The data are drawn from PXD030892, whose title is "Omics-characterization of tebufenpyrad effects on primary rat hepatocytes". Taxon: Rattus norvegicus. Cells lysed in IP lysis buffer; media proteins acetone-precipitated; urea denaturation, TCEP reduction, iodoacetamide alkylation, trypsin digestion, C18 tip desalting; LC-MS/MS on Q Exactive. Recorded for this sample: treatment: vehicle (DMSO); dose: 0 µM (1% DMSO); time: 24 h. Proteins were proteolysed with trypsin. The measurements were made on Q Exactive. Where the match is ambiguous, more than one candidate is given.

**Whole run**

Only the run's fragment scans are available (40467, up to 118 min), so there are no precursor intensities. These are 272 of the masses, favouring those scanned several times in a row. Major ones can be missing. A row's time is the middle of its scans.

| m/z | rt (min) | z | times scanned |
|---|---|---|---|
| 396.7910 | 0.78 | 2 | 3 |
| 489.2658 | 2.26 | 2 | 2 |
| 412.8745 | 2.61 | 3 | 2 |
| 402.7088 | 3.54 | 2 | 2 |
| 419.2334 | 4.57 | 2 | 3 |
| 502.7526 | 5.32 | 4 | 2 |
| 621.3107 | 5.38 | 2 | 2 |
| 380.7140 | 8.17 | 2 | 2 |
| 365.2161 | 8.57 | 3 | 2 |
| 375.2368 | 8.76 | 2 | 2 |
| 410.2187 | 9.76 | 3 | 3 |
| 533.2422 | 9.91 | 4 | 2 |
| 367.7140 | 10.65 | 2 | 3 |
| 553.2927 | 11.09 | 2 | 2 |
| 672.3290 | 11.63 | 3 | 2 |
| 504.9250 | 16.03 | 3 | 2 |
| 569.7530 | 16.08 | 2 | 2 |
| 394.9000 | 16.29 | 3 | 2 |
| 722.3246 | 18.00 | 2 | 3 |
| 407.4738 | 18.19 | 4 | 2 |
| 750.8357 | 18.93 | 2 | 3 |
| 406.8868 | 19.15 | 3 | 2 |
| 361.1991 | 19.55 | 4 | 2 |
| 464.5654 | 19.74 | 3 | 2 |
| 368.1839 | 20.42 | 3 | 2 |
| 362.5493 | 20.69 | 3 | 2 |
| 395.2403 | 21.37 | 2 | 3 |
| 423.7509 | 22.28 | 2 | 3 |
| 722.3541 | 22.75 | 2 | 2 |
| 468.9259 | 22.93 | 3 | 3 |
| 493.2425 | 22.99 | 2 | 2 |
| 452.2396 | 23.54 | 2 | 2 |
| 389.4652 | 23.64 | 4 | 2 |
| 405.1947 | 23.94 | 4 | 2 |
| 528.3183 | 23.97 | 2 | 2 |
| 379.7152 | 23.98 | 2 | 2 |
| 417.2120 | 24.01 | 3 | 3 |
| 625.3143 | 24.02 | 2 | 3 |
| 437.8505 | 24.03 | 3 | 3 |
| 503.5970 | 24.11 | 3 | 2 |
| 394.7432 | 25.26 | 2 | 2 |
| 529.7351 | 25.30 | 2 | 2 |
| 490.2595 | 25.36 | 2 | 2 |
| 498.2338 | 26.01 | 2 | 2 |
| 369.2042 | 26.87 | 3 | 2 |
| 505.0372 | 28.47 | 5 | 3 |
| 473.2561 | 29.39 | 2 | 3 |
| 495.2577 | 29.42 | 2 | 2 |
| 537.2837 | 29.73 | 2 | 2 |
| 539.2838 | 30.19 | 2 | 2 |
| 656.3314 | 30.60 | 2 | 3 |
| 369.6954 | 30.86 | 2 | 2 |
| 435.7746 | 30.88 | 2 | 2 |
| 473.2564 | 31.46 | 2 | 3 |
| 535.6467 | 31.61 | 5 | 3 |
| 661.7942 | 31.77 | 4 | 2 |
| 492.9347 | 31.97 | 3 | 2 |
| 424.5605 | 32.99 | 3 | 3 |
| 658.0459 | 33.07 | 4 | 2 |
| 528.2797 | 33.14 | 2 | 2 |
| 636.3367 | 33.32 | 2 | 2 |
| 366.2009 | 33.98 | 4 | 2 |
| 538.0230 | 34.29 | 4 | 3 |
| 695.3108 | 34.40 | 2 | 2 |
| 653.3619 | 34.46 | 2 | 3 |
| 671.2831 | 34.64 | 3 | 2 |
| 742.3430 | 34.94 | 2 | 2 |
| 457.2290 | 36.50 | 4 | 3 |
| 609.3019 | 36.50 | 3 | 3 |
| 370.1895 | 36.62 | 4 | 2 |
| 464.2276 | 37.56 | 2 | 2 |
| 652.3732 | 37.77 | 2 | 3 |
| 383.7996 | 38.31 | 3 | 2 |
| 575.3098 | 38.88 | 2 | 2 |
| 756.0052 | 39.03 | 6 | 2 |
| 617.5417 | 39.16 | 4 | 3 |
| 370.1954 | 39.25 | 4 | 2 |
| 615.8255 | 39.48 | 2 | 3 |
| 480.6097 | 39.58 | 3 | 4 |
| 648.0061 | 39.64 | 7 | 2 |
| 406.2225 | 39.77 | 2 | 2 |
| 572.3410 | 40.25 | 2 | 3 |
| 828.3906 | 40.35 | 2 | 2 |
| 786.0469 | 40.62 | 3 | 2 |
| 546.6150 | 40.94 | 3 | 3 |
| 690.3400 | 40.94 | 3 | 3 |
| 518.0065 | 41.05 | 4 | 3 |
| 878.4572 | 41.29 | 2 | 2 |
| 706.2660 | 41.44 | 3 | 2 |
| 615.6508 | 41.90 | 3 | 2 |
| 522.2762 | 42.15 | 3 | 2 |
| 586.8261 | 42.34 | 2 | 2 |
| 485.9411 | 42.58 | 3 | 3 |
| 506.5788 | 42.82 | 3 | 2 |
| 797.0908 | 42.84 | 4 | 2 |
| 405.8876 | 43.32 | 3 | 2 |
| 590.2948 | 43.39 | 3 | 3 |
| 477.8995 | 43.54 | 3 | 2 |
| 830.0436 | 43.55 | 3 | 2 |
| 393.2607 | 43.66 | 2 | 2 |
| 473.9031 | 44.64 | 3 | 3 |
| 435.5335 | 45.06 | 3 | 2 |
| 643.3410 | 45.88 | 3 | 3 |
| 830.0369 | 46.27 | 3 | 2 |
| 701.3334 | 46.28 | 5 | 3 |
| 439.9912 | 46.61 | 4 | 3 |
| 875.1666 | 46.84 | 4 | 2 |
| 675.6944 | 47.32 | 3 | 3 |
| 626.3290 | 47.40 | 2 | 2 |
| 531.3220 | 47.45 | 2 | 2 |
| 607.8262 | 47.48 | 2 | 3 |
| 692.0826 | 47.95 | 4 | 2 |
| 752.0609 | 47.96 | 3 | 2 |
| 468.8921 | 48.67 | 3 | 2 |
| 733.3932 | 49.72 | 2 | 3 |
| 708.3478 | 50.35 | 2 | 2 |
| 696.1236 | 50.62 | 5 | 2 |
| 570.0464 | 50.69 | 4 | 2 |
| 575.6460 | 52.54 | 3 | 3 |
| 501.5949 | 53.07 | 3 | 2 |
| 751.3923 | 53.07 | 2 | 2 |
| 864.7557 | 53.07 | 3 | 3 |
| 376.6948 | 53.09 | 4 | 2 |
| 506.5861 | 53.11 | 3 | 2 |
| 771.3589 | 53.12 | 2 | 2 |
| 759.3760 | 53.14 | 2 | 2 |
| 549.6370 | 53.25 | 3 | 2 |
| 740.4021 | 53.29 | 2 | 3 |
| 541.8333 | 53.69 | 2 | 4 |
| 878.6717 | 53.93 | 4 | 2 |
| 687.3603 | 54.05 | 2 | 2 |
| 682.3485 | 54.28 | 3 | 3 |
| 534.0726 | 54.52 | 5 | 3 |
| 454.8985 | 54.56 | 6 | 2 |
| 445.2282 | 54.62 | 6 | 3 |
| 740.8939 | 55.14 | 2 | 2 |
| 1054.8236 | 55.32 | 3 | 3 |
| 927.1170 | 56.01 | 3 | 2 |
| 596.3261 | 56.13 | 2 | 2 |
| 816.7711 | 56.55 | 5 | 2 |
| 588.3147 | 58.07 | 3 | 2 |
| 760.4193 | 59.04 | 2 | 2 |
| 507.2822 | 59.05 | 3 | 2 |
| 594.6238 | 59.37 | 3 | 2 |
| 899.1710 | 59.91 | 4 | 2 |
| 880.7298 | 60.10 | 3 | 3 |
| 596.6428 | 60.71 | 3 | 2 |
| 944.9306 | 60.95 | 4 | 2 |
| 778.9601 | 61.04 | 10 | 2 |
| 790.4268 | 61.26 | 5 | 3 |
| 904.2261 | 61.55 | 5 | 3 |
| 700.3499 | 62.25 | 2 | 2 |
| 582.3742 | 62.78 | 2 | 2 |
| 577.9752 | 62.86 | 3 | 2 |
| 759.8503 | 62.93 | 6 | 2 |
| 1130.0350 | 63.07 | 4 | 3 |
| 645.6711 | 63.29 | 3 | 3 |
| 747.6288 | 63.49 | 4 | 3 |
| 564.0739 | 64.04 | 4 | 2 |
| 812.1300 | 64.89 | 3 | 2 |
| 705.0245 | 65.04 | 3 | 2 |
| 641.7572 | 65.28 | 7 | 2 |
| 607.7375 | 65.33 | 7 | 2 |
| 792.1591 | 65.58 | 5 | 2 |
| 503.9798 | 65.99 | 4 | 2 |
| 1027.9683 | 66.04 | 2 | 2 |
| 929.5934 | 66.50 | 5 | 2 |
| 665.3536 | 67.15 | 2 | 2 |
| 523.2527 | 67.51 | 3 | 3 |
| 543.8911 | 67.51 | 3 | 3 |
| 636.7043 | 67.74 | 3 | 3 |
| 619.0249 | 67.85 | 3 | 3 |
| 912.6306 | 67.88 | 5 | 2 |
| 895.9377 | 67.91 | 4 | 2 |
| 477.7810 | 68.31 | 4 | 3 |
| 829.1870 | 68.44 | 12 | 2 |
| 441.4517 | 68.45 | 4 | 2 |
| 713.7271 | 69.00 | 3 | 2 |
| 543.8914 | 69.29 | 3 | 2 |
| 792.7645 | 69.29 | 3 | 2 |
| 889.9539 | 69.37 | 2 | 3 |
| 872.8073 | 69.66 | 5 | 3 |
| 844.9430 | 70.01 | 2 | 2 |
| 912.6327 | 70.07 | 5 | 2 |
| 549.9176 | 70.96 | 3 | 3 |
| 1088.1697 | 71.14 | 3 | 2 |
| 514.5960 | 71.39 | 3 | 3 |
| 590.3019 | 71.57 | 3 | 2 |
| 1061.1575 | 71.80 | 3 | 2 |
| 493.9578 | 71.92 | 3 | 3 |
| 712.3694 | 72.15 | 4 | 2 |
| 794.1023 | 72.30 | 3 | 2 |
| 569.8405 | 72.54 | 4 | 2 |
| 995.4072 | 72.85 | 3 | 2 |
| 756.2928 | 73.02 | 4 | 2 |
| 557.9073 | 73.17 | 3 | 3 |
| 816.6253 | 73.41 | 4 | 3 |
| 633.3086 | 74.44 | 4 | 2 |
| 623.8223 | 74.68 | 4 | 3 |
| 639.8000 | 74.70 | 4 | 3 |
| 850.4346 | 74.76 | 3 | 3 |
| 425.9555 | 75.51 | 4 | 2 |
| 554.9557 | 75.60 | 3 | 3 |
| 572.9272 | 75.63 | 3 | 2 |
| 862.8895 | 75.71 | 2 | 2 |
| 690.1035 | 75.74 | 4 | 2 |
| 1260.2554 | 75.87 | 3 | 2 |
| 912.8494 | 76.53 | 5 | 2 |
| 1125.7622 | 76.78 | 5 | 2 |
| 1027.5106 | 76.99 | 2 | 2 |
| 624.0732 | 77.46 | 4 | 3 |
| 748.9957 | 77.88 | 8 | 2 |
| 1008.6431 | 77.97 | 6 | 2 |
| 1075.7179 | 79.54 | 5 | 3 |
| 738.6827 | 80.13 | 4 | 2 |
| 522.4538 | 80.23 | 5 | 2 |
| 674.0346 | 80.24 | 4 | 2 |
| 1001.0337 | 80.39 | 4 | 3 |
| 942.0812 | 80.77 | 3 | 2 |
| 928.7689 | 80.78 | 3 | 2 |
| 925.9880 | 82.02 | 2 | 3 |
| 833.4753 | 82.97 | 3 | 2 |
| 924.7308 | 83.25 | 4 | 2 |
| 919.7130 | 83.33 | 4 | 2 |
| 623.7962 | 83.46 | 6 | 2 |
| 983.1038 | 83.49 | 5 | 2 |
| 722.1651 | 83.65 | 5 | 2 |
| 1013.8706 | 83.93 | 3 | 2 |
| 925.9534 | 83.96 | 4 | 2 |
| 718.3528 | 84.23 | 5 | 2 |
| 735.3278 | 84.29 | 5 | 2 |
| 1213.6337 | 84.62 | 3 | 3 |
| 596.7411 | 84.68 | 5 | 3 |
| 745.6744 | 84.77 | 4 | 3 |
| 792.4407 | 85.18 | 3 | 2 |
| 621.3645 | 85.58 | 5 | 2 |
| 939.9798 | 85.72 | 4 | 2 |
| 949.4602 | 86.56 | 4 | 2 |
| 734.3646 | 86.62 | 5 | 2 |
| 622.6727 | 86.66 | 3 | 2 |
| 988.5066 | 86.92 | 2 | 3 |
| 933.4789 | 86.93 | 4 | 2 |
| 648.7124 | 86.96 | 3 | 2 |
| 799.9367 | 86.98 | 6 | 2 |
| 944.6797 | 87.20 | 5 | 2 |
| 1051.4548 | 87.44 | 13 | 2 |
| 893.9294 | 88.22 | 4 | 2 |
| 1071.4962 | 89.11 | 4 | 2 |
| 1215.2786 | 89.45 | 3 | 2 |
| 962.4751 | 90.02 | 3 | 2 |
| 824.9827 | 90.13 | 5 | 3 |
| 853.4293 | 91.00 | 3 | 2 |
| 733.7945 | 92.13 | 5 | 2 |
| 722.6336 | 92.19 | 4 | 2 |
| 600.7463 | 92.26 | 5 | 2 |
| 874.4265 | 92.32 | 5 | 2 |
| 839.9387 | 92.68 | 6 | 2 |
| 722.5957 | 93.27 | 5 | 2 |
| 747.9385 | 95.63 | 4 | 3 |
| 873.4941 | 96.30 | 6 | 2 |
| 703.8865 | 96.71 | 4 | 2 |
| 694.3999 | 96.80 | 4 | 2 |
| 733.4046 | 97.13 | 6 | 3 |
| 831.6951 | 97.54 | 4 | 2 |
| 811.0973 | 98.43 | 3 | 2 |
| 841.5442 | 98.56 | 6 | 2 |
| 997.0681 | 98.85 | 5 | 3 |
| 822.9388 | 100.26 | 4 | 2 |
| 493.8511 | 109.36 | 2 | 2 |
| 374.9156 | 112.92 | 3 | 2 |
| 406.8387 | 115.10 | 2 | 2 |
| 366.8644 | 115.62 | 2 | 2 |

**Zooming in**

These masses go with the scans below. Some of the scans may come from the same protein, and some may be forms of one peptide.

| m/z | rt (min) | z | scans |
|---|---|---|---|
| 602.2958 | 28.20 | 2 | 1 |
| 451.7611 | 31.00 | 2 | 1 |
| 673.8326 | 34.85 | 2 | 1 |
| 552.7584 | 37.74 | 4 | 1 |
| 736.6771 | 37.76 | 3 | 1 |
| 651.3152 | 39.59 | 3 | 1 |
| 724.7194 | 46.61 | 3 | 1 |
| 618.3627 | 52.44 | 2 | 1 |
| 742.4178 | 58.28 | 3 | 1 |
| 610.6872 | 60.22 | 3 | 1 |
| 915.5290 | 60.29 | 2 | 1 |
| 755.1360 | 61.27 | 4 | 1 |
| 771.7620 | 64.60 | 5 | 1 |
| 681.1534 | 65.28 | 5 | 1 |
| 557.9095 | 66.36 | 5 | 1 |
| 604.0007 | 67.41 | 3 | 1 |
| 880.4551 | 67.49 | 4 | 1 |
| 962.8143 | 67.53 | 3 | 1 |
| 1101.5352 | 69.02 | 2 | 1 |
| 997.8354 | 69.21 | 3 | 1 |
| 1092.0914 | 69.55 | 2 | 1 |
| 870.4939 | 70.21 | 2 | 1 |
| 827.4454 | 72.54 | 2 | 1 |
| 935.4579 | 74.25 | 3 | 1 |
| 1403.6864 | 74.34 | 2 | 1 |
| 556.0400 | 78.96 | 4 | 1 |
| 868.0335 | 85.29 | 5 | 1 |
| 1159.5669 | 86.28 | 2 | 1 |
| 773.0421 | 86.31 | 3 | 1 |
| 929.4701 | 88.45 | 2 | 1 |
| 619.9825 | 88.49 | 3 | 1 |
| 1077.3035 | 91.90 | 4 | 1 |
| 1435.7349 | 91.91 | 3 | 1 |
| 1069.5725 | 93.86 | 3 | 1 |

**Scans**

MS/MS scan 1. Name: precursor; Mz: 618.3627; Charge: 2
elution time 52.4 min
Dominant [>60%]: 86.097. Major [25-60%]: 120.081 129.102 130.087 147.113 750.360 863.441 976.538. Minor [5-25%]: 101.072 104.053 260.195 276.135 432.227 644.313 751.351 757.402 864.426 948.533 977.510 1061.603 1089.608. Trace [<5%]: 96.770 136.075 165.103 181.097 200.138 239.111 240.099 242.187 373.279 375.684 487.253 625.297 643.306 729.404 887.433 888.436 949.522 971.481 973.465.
Assignment: RLGMYELLLK
Match probability: 90%
Other possibilities: none close
From: Inter alpha-trypsin inhibitor, heavy chain 4 (Itih4, F7EYF5)
Labelled peaks:
mz,ion
86.10,imm L/I
104.05,imm M
129.10,y1-H2O
130.09,y1-NH3
136.08,imm Y
147.11,y1
242.19,y2-H2O
260.20,y2
373.28,y3
375.68,b6^2
432.23,b7^2
750.36,b6
863.44,b7
948.53,y8-H2O
949.52,y8-NH3
976.54,b8
1061.60,y9-H2O
1089.61,b9

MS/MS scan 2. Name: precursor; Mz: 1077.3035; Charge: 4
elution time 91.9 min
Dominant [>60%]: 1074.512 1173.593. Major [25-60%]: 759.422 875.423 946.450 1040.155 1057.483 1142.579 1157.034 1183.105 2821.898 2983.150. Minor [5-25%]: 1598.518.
Assignment: ILKDLSTQDQFNIIVFSGEANQWEQLLVQATEENLNR as its M+2 isotope
Match probability: 50%
Other possibilities: none of these (confidence 50%)
From: Inter alpha-trypsin inhibitor, heavy chain 4 (Itih4, F7EYF5), if the peptide is right
Labelled peaks:
mz,ion
875.42,y7
946.45,y8
1057.48,y9-NH3
1074.51,y9
1173.59,y10

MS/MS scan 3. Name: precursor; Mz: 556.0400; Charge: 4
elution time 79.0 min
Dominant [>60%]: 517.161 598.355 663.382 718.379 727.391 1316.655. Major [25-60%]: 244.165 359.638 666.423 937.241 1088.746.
Assignment: VDLEYFEEGVEFLLRHPK as its M+1 isotope
Match probability: 60%
Other possibilities: none of these (confidence 40%)
From: Bile acid-CoA:amino acid N-acyltransferase (Baat, Q63276), if the peptide is right
Labelled peaks:
mz,ion
244.17,y2
598.36,y10^2
718.38,y12-H2O^2
727.39,y12^2

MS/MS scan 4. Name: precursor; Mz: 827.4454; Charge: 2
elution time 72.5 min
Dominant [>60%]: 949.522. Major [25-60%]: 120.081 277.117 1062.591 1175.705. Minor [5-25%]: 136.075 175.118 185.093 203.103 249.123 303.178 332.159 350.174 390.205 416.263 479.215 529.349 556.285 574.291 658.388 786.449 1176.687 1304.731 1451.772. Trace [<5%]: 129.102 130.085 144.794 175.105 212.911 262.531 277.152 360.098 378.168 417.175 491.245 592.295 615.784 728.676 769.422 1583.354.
Assignment: TTFELIYQELLQR
Match probability: 99%
Other possibilities: none close
From: Inter alpha-trypsin inhibitor, heavy chain 4 (Itih4, F7EYF5)
Labelled peaks:
mz,ion
120.08,imm F
136.08,imm Y
175.11,a2
175.12,y1
185.09,b2-H2O
203.10,b2
249.12,int(TF)
277.12,int(FE)
303.18,y2
332.16,b3-H2O
350.17,b3
378.17,int(TFE)
390.21,int(FEL)
416.26,y3
479.22,b4
529.35,y4
574.29,b5-H2O
592.30,b5
658.39,y5
769.42,y6-NH3
786.45,y6
949.52,y7
1062.59,y8
1304.73,y10
1451.77,y11

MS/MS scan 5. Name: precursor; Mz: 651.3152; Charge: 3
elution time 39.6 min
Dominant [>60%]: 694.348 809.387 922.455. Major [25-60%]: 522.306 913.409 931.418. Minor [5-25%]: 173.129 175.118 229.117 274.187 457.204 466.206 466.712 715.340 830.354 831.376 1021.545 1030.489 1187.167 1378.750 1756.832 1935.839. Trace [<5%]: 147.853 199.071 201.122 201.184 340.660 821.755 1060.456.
Assignment: KSQNEQDTVLDGDFTVR
Match probability: 99%
Other possibilities: none close
From: Inter alpha-trypsin inhibitor, heavy chain 4 (Itih4, F7EYF5)
Labelled peaks:
mz,ion
173.13,int(TV-CO)
175.12,y1
201.12,int(TV)
229.12,int(LD)
274.19,y2
457.20,b8-H2O^2
466.21,b8^2
522.31,y4
694.35,y6
715.34,b6
809.39,y7
830.35,b7
831.38,b15-NH3^2
913.41,b8-H2O
922.46,y8
931.42,b8
1021.55,y9
1030.49,b9

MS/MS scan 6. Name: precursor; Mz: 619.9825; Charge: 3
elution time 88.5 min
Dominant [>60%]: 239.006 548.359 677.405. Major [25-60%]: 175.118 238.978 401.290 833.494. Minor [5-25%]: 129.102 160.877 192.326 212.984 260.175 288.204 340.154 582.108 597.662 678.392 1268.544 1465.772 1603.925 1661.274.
Assignment: VDLEYFEEGVEFLLR
Match probability: 90%
Other possibilities: none close
From: Bile acid-CoA:amino acid N-acyltransferase (Baat, Q63276)
Labelled peaks:
mz,ion
175.12,y1
288.20,y2
401.29,y3
548.36,y4
677.41,y5
833.49,y7

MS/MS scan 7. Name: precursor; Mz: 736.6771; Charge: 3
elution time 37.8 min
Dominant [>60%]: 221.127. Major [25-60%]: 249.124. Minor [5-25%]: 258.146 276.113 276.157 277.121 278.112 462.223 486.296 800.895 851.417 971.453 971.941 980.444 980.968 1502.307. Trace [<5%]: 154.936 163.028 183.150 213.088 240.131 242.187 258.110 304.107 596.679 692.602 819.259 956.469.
Assignment: TFEETADKDSKYC(+57.02)FPIEK
Match probability: 90%
Other possibilities: none close
From: Bile acid-CoA:amino acid N-acyltransferase (Baat, Q63276)
Labelled peaks:
mz,ion
221.13,a2
249.12,b2
258.15,y2-H2O
276.16,y2
277.12,int(FE)
486.30,y4
800.90,y13^2
851.42,y14^2
956.47,y7
971.45,y16-H2O^2
971.94,y16-NH3^2
980.44,y16^2

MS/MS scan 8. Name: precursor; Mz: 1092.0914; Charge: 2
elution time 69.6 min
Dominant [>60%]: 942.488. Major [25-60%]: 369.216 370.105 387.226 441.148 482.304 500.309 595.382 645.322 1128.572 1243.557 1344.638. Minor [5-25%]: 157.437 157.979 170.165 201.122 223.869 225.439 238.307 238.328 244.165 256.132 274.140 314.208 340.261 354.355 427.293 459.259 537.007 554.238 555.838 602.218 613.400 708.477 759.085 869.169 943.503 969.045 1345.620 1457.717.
Assignment: SVSLIILLTDGEPTVGETNPK
Match probability: 99%
Other possibilities: none close
From: Inter alpha-trypsin inhibitor, heavy chain 4 (Itih4, F7EYF5)
Labelled peaks:
mz,ion
201.12,int(SL)
244.17,y2
256.13,b3-H2O
274.14,b3
314.21,int(SLI)
340.26,int(LII)
369.22,b4-H2O
387.23,b4
427.29,int(SLII)
459.26,y4
482.30,b5-H2O
500.31,b5
595.38,b6-H2O
613.40,b6
645.32,y6
708.48,b7-H2O
942.49,y9
1128.57,y11
1243.56,y12
1344.64,y13
1457.72,y14

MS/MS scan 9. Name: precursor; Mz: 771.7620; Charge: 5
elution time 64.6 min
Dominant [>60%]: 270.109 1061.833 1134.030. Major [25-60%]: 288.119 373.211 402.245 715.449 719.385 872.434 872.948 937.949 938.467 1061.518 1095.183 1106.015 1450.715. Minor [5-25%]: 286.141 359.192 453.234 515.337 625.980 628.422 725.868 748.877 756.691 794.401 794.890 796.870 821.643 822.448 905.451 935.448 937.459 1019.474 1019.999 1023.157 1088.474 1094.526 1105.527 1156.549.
Assignment: ASEVGEVDLERDSSLGGDYMGVHPMGLFWSMKPEK as its M+1 isotope
Match probability: 90%
Other possibilities: none close
From: Bile acid-CoA:amino acid N-acyltransferase (Baat, Q63276)
Labelled peaks:
mz,ion
270.11,b3-H2O
286.14,int(EVG)
288.12,b3
373.21,y3
453.23,y7^2
719.39,y6
725.87,y12^2
794.40,y13^2
872.43,y15^2
905.45,y7
937.95,y16^2
1019.47,y17^2
1023.16,y27^3
1061.52,y28^3
1094.53,y29^3
1105.53,y19^2
1134.03,b22^2
1156.55,y31^3
1450.72,y12

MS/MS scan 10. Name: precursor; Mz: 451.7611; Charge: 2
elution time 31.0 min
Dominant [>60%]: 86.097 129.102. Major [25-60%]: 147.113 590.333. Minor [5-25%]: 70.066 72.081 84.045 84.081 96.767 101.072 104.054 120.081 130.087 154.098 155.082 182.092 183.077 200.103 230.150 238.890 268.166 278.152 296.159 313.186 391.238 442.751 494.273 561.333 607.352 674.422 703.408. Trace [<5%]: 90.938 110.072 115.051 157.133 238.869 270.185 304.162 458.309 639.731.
Assignment: QAIAQLMK
Match probability: 99%
Other possibilities: none close
From: Bile acid-CoA:amino acid N-acyltransferase (Baat, Q63276)
Labelled peaks:
mz,ion
84.05,imm Q-NH3
84.08,imm K-NH3
86.10,imm L/I
101.07,a1
104.05,imm M
129.10,y1-H2O
130.09,y1-NH3
147.11,y1
182.09,b2-H2O
183.08,b2-NH3
200.10,b2
278.15,y2
296.16,b3-NH3
313.19,b3
391.24,y3
442.75,precursor-H2O^2
494.27,b5-H2O
590.33,y5
607.35,b6-H2O
703.41,y6

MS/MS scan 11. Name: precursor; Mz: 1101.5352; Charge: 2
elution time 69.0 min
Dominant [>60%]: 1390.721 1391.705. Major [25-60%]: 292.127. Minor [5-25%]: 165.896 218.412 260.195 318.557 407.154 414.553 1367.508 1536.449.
Assignment: LSYQDGFPGTEISC(+57.02)WTVKI as its M+1 isotope
Match probability: 60%
Other possibilities: none of these (confidence 40%)
From: Inter alpha-trypsin inhibitor, heavy chain 4 (Itih4, F7EYF5), if the peptide is right
Labelled peaks:
mz,ion
260.20,y2
407.15,int(YQD)
1390.72,y12

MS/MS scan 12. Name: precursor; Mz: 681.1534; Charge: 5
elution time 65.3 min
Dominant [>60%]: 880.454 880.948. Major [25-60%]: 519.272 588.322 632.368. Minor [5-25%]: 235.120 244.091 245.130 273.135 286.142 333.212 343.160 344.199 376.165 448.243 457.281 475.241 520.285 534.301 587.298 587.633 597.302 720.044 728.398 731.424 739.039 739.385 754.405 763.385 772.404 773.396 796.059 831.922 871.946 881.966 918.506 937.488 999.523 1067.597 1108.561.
Assignment: MPFVIPSINWGGEVIPHAAAQEHSWKEIQK as its M+2 isotope
Match probability: 85%
Other possibilities: none of these (confidence 15%)
From: Bile acid-CoA:amino acid N-acyltransferase (Baat, Q63276)
Labelled peaks:
mz,ion
235.12,int(PH)
244.09,int(GGE)
343.16,int(GGEV)
376.17,b3
457.28,int(PFVI)
475.24,b4
519.27,y8-H2O^2
587.30,y15^3
587.63,y15^3 13C
588.32,b5
720.04,y19^3
739.04,y20^3
754.41,b7-H2O
763.39,y13^2
772.40,b7
831.92,y14^2
871.95,y15-NH3^2
880.45,y15^2
880.95,y15^2 13C
918.51,y7
999.52,b9
1108.56,b21^2

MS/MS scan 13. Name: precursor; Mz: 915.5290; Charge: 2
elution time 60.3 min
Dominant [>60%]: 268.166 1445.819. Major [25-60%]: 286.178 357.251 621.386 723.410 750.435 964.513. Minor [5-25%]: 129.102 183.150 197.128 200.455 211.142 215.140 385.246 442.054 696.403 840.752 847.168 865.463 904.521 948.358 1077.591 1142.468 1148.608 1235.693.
Assignment: LTAVPLSALVDEPVHIR
Match probability: 99%
Other possibilities: none close
From: Bile acid-CoA:amino acid N-acyltransferase (Baat, Q63276)
Labelled peaks:
mz,ion
197.13,b2-H2O
215.14,b2
268.17,b3-H2O
286.18,b3
357.25,a4
385.25,b4
621.39,y5
723.41,y13^2
750.44,y6
865.46,y7
964.51,y8
1077.59,y9
1235.69,y11
1445.82,y13

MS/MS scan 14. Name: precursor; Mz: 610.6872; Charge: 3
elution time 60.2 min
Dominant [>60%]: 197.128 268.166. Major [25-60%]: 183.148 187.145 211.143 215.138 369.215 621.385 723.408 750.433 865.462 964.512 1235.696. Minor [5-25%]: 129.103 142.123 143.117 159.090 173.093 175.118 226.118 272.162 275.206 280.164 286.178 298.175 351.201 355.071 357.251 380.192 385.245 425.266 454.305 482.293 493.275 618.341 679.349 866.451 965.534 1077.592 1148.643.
Same neutral mass as scan 13, at another charge and at about the same time. The peaks in common include scan 13's b4, y5, y6, y7, y8, y9, y11 and y13^2.
Assignment: LTAVPLSALVDEPVHIR
Match probability: 99%
Other possibilities: none close
From: Bile acid-CoA:amino acid N-acyltransferase (Baat, Q63276)
Labelled peaks:
mz,ion
173.09,int(TA)
175.12,y1
183.15,int(PL-CO)
187.15,a2
197.13,b2-H2O
211.14,int(PL)
215.14,b2
268.17,b3-H2O
272.16,int(TAV)
280.16,int(PLS-H2O)
286.18,b3
298.18,int(PLS)
357.25,a4
369.22,int(TAVP)
385.25,b4
425.27,y3
454.31,a5
482.29,b5
618.34,y11^2
621.39,y5
723.41,y13^2
750.43,y6
865.46,y7
964.51,y8
1077.59,y9
1148.64,y10
1235.70,y11

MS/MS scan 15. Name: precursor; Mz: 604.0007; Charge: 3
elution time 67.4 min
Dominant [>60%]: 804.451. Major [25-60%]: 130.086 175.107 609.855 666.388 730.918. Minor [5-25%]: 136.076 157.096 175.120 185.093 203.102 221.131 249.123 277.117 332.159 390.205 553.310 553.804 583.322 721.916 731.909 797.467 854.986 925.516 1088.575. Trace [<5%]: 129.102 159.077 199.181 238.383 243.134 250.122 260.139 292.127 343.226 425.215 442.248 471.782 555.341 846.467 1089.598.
Assignment: TTFELIYQELLQRR
Match probability: 99%
Other possibilities: none close
From: Inter alpha-trypsin inhibitor, heavy chain 4 (Itih4, F7EYF5)
Labelled peaks:
mz,ion
136.08,imm Y
175.11,a2
175.12,y1
185.09,b2-H2O
203.10,b2
221.13,int(TF-CO)
243.13,int(EL)
249.12,int(TF)
277.12,int(FE)
332.16,b3-H2O
343.23,y5^2
390.21,int(FEL)
442.25,y3-NH3
471.78,y7^2
553.31,y8^2
555.34,y4-NH3
609.86,y9^2
666.39,y10^2
721.92,y11-H2O^2
730.92,y11^2
797.47,y6-NH3
804.45,y12^2
846.47,y13-NH3^2
854.99,y13^2
925.52,y7-NH3
1088.58,y8-NH3

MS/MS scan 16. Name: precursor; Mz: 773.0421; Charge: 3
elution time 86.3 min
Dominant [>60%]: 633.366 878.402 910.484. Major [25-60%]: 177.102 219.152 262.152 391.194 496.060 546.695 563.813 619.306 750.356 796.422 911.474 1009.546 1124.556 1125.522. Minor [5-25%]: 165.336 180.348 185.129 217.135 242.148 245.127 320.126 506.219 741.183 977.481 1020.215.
Assignment: YSLFC(+57.02)LGFGFDVNYPFLEK as its M+1 isotope
Match probability: 90%
Other possibilities: none close
From: Inter alpha-trypsin inhibitor, heavy chain 4 (Itih4, F7EYF5)
Labelled peaks:
mz,ion
320.13,int(GFD)
633.37,y5
796.42,y6
910.48,y7
1009.55,y8
1124.56,y9

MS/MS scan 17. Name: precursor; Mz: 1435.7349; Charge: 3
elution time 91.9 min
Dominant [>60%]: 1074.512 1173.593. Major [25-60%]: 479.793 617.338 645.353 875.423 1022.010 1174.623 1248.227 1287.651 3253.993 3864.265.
Assignment: ILKDLSTQDQFNIIVFSGEANQWEQLLVQATEENLNR as its M+1 isotope
Match probability: 55%
Other possibilities: none of these (confidence 45%)
From: Inter alpha-trypsin inhibitor, heavy chain 4 (Itih4, F7EYF5), if the peptide is right
Labelled peaks:
mz,ion
645.35,b11^2
875.42,y7
1074.51,y9
1173.59,y10

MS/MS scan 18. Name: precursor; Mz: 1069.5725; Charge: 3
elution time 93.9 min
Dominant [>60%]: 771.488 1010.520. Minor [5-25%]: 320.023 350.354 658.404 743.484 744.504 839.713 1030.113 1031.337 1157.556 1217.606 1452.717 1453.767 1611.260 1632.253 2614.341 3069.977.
Assignment: IRGALFLPPGEGPFPGVIDLFGGAGGLFEFR as its M+3 isotope
Match probability: 60%
Other possibilities: none of these (confidence 40%)
From: Bile acid-CoA:amino acid N-acyltransferase (Baat, Q63276), if the peptide is right
Labelled peaks:
mz,ion
658.40,b6
771.49,b7
1010.52,y10
1157.56,y11

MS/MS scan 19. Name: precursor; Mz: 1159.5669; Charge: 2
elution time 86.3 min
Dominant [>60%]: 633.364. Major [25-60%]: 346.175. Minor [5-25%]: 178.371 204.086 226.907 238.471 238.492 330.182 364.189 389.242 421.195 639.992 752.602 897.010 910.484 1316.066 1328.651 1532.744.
Assignment: YSLFC(+57.02)LGFGFDVNYPFLEK as its M+2 isotope
Match probability: 90%
Other possibilities: none close
From: Inter alpha-trypsin inhibitor, heavy chain 4 (Itih4, F7EYF5)
Labelled peaks:
mz,ion
346.18,b3-H2O
364.19,b3
389.24,y3
421.20,int(LFC(+57.02))
633.36,y5
910.48,y7
1328.65,y11
1532.74,y13

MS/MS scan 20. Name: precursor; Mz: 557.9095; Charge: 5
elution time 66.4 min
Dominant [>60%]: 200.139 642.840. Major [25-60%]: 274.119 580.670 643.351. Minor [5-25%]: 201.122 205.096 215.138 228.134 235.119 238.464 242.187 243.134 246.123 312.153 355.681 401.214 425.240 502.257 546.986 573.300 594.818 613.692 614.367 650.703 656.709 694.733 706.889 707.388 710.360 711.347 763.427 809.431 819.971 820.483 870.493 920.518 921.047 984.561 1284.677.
Assignment: NIGFSWIEVTILKPHLQVHATPER
Match probability: 99%
Other possibilities: none close
From: Inter alpha-trypsin inhibitor, heavy chain 4 (Itih4, F7EYF5)
Labelled peaks:
mz,ion
200.14,a2
201.12,int(VT)
205.10,int(GF)
215.14,int(TI)
228.13,b2
235.12,int(PH)
242.19,int(LK)
243.13,int(IE)
246.12,int(SW-CO)
274.12,int(SW)
355.68,y6^2
401.21,y3
502.26,y4
546.99,y14^3
573.30,y5
580.67,y15^3
613.69,y16^3
642.84,y11^2
656.71,y17^3
706.89,y12^2
707.39,y12^2 13C
710.36,y6
763.43,y13^2
809.43,y7
819.97,y14^2
870.49,y15^2
984.56,y17^2
1284.68,y11

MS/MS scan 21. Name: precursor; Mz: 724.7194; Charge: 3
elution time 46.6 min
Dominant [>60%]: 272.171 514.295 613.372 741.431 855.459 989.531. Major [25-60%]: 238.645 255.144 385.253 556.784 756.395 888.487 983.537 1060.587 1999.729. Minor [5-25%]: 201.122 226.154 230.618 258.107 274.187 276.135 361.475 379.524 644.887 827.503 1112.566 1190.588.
Assignment: VVNRADTVQEATFQVELPR
Match probability: 99%
Other possibilities: none close
From: Inter alpha-trypsin inhibitor, heavy chain 4 (Itih4, F7EYF5)
Labelled peaks:
mz,ion
201.12,int(TV)
255.14,y2-NH3
258.11,int(QE)
272.17,y2
276.14,int(FQ)
385.25,y3
514.30,y4
556.78,b10^2
613.37,y5
741.43,y6
756.40,b7
855.46,b8
888.49,y7
983.54,b9
989.53,y8
1060.59,y9
1112.57,b10

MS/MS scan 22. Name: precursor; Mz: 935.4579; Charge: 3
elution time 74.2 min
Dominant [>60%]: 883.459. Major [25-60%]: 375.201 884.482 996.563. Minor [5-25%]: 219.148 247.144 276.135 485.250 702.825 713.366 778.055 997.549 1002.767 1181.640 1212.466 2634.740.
Assignment: VFQPTPC(+57.02)SEEFVTTNALGLVEFYR
Match probability: 90%
Other possibilities: none close
From: Bile acid-CoA:amino acid N-acyltransferase (Baat, Q63276)
Labelled peaks:
mz,ion
219.15,a2
247.14,b2
276.14,int(FQ)
375.20,b3
485.25,y3
713.37,y5
883.46,y7
996.56,y8
1181.64,y10

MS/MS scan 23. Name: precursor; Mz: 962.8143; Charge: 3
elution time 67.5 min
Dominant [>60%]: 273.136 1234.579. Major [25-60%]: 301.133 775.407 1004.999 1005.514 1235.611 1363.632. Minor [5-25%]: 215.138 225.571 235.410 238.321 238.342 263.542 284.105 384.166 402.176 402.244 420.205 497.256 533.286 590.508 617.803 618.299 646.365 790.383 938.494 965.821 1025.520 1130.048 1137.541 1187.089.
Assignment: NWTLLSYPGAGHLIEPPYSPLC(+57.02)SASR
Match probability: 90%
Other possibilities: none close
From: Bile acid-CoA:amino acid N-acyltransferase (Baat, Q63276)
Labelled peaks:
mz,ion
215.14,int(TL)
273.14,a2
284.11,b2-NH3
301.13,b2
384.17,b3-H2O
402.18,b3
497.26,b4-H2O
533.29,int(PGAGHL)
617.80,y11^2
790.38,y7
1005.00,y19^2
1005.51,b18^2
1130.05,y21^2
1137.54,y10
1234.58,y11
1363.63,y12

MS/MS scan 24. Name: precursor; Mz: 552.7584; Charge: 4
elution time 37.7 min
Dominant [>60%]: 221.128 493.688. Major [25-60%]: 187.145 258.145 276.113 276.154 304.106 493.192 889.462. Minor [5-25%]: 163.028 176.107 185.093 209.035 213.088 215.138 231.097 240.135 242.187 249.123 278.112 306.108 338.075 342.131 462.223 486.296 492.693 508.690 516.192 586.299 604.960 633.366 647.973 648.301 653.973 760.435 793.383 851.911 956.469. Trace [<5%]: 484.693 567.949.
The same neutral mass as scan 7, at another charge and at about the same time. Recurring here: that scan's b2, y2, y4 and y7.
Assignment: TFEETADKDSKYC(+57.02)FPIEK
Match probability: 90%
Other possibilities: none close
From: Bile acid-CoA:amino acid N-acyltransferase (Baat, Q63276)
Labelled peaks:
mz,ion
221.13,a2
249.12,b2
258.15,y2-H2O
276.15,y2
486.30,y4
567.95,y14^3
586.30,y9^2
633.37,y5
653.97,y16^3
793.38,y6
956.47,y7

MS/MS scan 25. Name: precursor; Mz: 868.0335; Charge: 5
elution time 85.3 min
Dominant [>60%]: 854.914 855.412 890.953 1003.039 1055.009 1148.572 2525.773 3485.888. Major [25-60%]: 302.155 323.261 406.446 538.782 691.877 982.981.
Assignment: GLMLLLNDTHHFSNDITGELGQFYQDIIWDDTKQTVR as its M+2 isotope
Match probability: 60%
Other possibilities: none of these (confidence 40%)
From: Inter alpha-trypsin inhibitor, heavy chain 4 (Itih4, F7EYF5), if the peptide is right
Labelled peaks:
mz,ion
302.16,b3
854.91,b15^2
855.41,b15^2 13C
890.95,y14^2
1055.01,b19^2
1148.57,y9

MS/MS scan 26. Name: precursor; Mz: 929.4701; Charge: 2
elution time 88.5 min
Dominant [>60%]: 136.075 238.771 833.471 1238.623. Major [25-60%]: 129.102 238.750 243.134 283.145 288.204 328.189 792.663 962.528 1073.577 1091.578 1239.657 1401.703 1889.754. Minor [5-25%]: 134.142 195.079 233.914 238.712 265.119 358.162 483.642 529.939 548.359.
Assignment: VDLEYFEEGVEFLLR
Match probability: 99%
Other possibilities: none close
From: Bile acid-CoA:amino acid N-acyltransferase (Baat, Q63276)
Labelled peaks:
mz,ion
136.08,imm Y
243.13,int(LE)
288.20,y2
328.19,b3
358.16,int(DLE)
548.36,y4
833.47,y7
962.53,y8
1073.58,y9-H2O
1091.58,y9
1238.62,y10
1401.70,y11

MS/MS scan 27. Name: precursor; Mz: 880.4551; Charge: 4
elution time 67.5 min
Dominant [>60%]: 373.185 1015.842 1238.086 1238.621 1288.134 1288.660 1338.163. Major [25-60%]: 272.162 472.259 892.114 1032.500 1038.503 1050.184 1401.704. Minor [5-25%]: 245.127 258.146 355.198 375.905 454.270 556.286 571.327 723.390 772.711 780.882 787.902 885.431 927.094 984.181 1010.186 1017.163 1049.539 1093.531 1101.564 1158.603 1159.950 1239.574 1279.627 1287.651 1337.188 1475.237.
Assignment: VTGLTPFQVVC(+57.02)LQASLKDDKGNLFNSQAFYR as its M+2 isotope
Match probability: 70%
Other possibilities: VTGLTPFQVVC(+57.02)LQASLKDDKGN(+0.98)LFNSQAFYR as its M+1 isotope (confidence 15%); none of these (confidence 15%)
Either deamidation, or the instrument picked a heavier isotope.
From: Bile acid-CoA:amino acid N-acyltransferase (Baat, Q63276)
Labelled peaks under the best match:
mz,ion
258.15,b3
272.16,int(TGL)
454.27,b5-H2O
472.26,int(PFQV)
556.29,y4
571.33,int(PFQVV)
885.43,y7
1015.84,y26^3
1032.50,y8
1049.54,y27^3
1101.56,y19^2
1287.65,y22^2
1337.19,y23^2

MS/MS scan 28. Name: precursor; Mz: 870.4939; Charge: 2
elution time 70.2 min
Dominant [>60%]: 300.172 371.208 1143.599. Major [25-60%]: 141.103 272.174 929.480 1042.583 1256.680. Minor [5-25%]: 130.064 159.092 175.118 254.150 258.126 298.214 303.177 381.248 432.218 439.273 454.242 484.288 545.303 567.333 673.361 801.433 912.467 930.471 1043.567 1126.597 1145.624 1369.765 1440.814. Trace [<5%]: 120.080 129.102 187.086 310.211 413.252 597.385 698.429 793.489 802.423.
Assignment: LWALLTIQQQLEQR
Match probability: 99%
Other possibilities: none close
From: Inter alpha-trypsin inhibitor, heavy chain 4 (Itih4, F7EYF5)
Labelled peaks:
mz,ion
159.09,imm W
175.12,y1
272.17,a2
298.21,int(ALL)
300.17,b2
303.18,y2
371.21,b3
432.22,y3
484.29,b4
545.30,y4
597.39,b5
673.36,y5
698.43,b6
793.49,b7-H2O
801.43,y6
912.47,y7-NH3
929.48,y7
1042.58,y8
1126.60,y9-NH3
1143.60,y9
1256.68,y10
1369.77,y11
1440.81,y12

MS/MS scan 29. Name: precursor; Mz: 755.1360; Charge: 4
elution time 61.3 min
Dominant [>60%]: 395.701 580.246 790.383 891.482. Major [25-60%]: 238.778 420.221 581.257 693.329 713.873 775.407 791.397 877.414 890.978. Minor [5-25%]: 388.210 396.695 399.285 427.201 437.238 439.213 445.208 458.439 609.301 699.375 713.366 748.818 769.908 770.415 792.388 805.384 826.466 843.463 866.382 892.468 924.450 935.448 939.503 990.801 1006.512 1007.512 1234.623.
Assignment: KNWTLLSYPGAGHLIEPPYSPLC(+57.02)SASR as its M+3 isotope
Match probability: 90%
Other possibilities: none close
From: Bile acid-CoA:amino acid N-acyltransferase (Baat, Q63276)
Labelled peaks:
mz,ion
395.70,y7^2
420.22,y4
437.24,int(IEPP)
439.21,y8^2
445.21,int(PPYS)
580.25,y5
693.33,y6
713.37,b13^2
713.87,b13^2 13C
769.91,b14^2
770.42,b14^2 13C
790.38,y7
791.40,y22^3
826.47,b15^2
843.46,b7
877.41,y8
890.98,b16^2
891.48,b16^2 13C
939.50,b17^2
1234.62,y23-NH3^2

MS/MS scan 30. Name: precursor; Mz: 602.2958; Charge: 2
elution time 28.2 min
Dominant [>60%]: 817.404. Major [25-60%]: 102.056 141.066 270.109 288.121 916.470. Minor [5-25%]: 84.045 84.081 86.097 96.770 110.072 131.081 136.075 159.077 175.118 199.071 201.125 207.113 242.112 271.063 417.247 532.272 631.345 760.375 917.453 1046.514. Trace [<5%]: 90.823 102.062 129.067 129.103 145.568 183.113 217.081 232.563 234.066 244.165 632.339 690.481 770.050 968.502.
Assignment: ASEVGEVDLER
Match probability: 99%
Other possibilities: none close
From: Bile acid-CoA:amino acid N-acyltransferase (Baat, Q63276)
Labelled peaks:
mz,ion
84.05,imm E-H2O
86.10,imm L/I
102.06,imm E
131.08,a2
141.07,b2-H2O
159.08,b2
175.12,y1
199.07,int(SE-H2O)
217.08,int(SE)
270.11,b3-H2O
288.12,b3
417.25,y3
532.27,y4
631.35,y5
760.38,y6
817.40,y7
916.47,y8

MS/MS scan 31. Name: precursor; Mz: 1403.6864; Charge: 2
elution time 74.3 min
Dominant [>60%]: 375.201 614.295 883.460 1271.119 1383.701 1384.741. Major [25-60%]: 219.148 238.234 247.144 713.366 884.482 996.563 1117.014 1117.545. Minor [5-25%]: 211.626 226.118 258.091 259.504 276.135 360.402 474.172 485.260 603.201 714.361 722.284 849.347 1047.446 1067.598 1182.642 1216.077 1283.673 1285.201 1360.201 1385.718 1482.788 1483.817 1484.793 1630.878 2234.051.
Assignment: VFQPTPC(+57.02)SEEFVTTNALGLVEFYR as its M+2 isotope
Match probability: 50%
Other possibilities: VFQPTPC(+57.02)SEEFVTTN(+0.98)ALGLVEFYR as its M+1 isotope (confidence 40%)
Either deamidation, or the instrument picked a heavier isotope.
From: Bile acid-CoA:amino acid N-acyltransferase (Baat, Q63276)
Labelled peaks under the best match:
mz,ion
219.15,a2
226.12,int(QP)
247.14,b2
258.09,int(PC(+57.02))
276.14,int(FQ)
375.20,b3
485.26,y3
614.30,y4
713.37,y5
883.46,y7
996.56,y8
1067.60,y9
1271.12,y22-NH3^2
1383.70,y12
1482.79,y13

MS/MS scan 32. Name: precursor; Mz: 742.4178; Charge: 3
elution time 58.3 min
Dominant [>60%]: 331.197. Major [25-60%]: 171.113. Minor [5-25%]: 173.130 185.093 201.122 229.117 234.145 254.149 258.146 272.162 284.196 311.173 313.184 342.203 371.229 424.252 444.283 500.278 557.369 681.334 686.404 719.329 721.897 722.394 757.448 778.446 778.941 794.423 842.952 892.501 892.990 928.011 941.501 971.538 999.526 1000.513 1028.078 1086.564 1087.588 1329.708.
Assignment: AVLSAVELLDKSNQAELLPSK
Match probability: 99%
Other possibilities: none close
From: Inter alpha-trypsin inhibitor, heavy chain 4 (Itih4, F7EYF5)
Labelled peaks:
mz,ion
171.11,b2
173.13,int(LS-CO)
185.09,int(PS)
201.12,int(LS)
229.12,int(VE)
234.15,y2
254.15,int(LSA-H2O)
258.15,int(SAV)
272.16,int(LSA)
284.20,b3
313.18,y3-H2O
331.20,y3
342.20,int(VEL)
371.23,b4
424.25,b5-H2O
444.28,y4
500.28,y9^2
557.37,y5
686.40,y6
721.90,y13^2
722.39,y13^2 13C
757.45,y7
778.45,y14^2
778.94,y14^2 13C
842.95,y15^2
892.50,y16^2
928.01,y17^2
971.54,y18^2
1028.08,y19^2
1086.56,y10
1329.71,y12

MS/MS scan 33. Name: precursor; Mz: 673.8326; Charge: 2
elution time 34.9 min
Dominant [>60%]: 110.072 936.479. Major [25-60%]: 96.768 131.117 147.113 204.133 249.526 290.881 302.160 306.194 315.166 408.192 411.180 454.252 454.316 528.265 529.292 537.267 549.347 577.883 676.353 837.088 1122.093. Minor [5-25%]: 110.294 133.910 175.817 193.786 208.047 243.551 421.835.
Assignment: LC(+57.02)HPYFPVEGK
Match probability: 99%
Other possibilities: none close
From: Bile acid-CoA:amino acid N-acyltransferase (Baat, Q63276)
Labelled peaks:
mz,ion
110.07,imm H
147.11,y1
204.13,y2
315.17,y3-H2O
408.19,int(PYF)
411.18,b3
528.27,y9-H2O^2
529.29,y5
537.27,y9^2
936.48,y8

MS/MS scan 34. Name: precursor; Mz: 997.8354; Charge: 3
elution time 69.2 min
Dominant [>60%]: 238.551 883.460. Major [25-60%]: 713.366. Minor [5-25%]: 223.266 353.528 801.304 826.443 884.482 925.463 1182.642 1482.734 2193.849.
Assignment: GKVFQPTPC(+57.02)SEEFVTTNALGLVEFYR as its M+2 isotope
Match probability: 60%
Other possibilities: none of these (confidence 40%)
From: Bile acid-CoA:amino acid N-acyltransferase (Baat, Q63276), if the peptide is right
Labelled peaks:
mz,ion
713.37,y5
826.44,y6
883.46,y7

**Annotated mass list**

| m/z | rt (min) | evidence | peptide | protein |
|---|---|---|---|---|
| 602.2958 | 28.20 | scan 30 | ASEVGEVDLER | Baat |
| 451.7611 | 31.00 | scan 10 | QAIAQLMK | Baat |
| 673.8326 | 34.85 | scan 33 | LC(+57.02)HPYFPVEGK | Baat |
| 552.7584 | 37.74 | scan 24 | TFEETADKDSKYC(+57.02)FPIEK | Baat |
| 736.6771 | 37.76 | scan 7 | TFEETADKDSKYC(+57.02)FPIEK | Baat |
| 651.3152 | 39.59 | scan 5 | KSQNEQDTVLDGDFTVR | Itih4 |
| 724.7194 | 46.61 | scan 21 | VVNRADTVQEATFQVELPR | Itih4 |
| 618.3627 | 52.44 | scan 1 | RLGMYELLLK | Itih4 |
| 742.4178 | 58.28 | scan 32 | AVLSAVELLDKSNQAELLPSK | Itih4 |
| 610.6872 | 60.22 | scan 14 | LTAVPLSALVDEPVHIR | Baat |
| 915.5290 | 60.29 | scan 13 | LTAVPLSALVDEPVHIR | Baat |
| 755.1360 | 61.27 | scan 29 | KNWTLLSYPGAGHLIEPPYSPLC(+57.02)SASR as its M+3 isotope | Baat |
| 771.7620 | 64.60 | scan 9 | ASEVGEVDLERDSSLGGDYMGVHPMGLFWSMKPEK as its M+1 isotope | Baat |
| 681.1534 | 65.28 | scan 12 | MPFVIPSINWGGEVIPHAAAQEHSWKEIQK as its M+2 isotope | Baat |
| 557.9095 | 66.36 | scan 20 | NIGFSWIEVTILKPHLQVHATPER | Itih4 |
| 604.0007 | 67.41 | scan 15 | TTFELIYQELLQRR | Itih4 |
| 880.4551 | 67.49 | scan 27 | VTGLTPFQVVC(+57.02)LQASLKDDKGNLFNSQAFYR as its M+2 isotope (uncertain) | Baat |
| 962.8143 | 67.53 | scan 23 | NWTLLSYPGAGHLIEPPYSPLC(+57.02)SASR | Baat |
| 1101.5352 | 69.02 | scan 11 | LSYQDGFPGTEISC(+57.02)WTVKI as its M+1 isotope (uncertain) | Itih4, if the peptide is right |
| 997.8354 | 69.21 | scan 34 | GKVFQPTPC(+57.02)SEEFVTTNALGLVEFYR as its M+2 isotope (uncertain) | Baat, if the peptide is right |
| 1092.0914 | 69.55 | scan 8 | SVSLIILLTDGEPTVGETNPK | Itih4 |
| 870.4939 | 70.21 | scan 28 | LWALLTIQQQLEQR | Itih4 |
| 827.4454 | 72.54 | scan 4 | TTFELIYQELLQR | Itih4 |
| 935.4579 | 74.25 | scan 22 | VFQPTPC(+57.02)SEEFVTTNALGLVEFYR | Baat |
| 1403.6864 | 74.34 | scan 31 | VFQPTPC(+57.02)SEEFVTTNALGLVEFYR as its M+2 isotope (uncertain) | Baat |
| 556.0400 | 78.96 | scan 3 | VDLEYFEEGVEFLLRHPK as its M+1 isotope (uncertain) | Baat, if the peptide is right |
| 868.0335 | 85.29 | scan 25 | GLMLLLNDTHHFSNDITGELGQFYQDIIWDDTKQTVR as its M+2 isotope (uncertain) | Itih4, if the peptide is right |
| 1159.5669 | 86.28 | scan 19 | YSLFC(+57.02)LGFGFDVNYPFLEK as its M+2 isotope | Itih4 |
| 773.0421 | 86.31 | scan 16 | YSLFC(+57.02)LGFGFDVNYPFLEK as its M+1 isotope | Itih4 |
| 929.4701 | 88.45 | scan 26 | VDLEYFEEGVEFLLR | Baat |
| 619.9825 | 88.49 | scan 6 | VDLEYFEEGVEFLLR | Baat |
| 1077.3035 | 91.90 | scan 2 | ILKDLSTQDQFNIIVFSGEANQWEQLLVQATEENLNR as its M+2 isotope (uncertain) | Itih4, if the peptide is right |
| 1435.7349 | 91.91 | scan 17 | ILKDLSTQDQFNIIVFSGEANQWEQLLVQATEENLNR as its M+1 isotope (uncertain) | Itih4, if the peptide is right |
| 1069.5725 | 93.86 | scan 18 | IRGALFLPPGEGPFPGVIDLFGGAGGLFEFR as its M+3 isotope (uncertain) | Baat, if the peptide is right |

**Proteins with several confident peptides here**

- Scans 1, 4, 5, 8, 15, 16, 19, 20, 21, 28 and 32: 10 peptides of Inter alpha-trypsin inhibitor, heavy chain 4 (Itih4, F7EYF5). These scans cover residues 57-75, 140-162, 224-240, 355-396, 410-428, 547-560 and 786-809 of its 933 residues. Scans 2, 11, 17 and 25 may belong here too.
- Scans 6, 7, 9, 10, 12, 13, 14, 22, 23, 24, 26, 27, 29, 30, 31 and 33: 12 peptides of Bile acid-CoA:amino acid N-acyltransferase (Baat, Q63276). These scans cover residues 4-86, 107-117, 206-220, 274-315, 339-346 and 350-406 of its 420 residues. Scans 3, 18 and 34 may belong here too.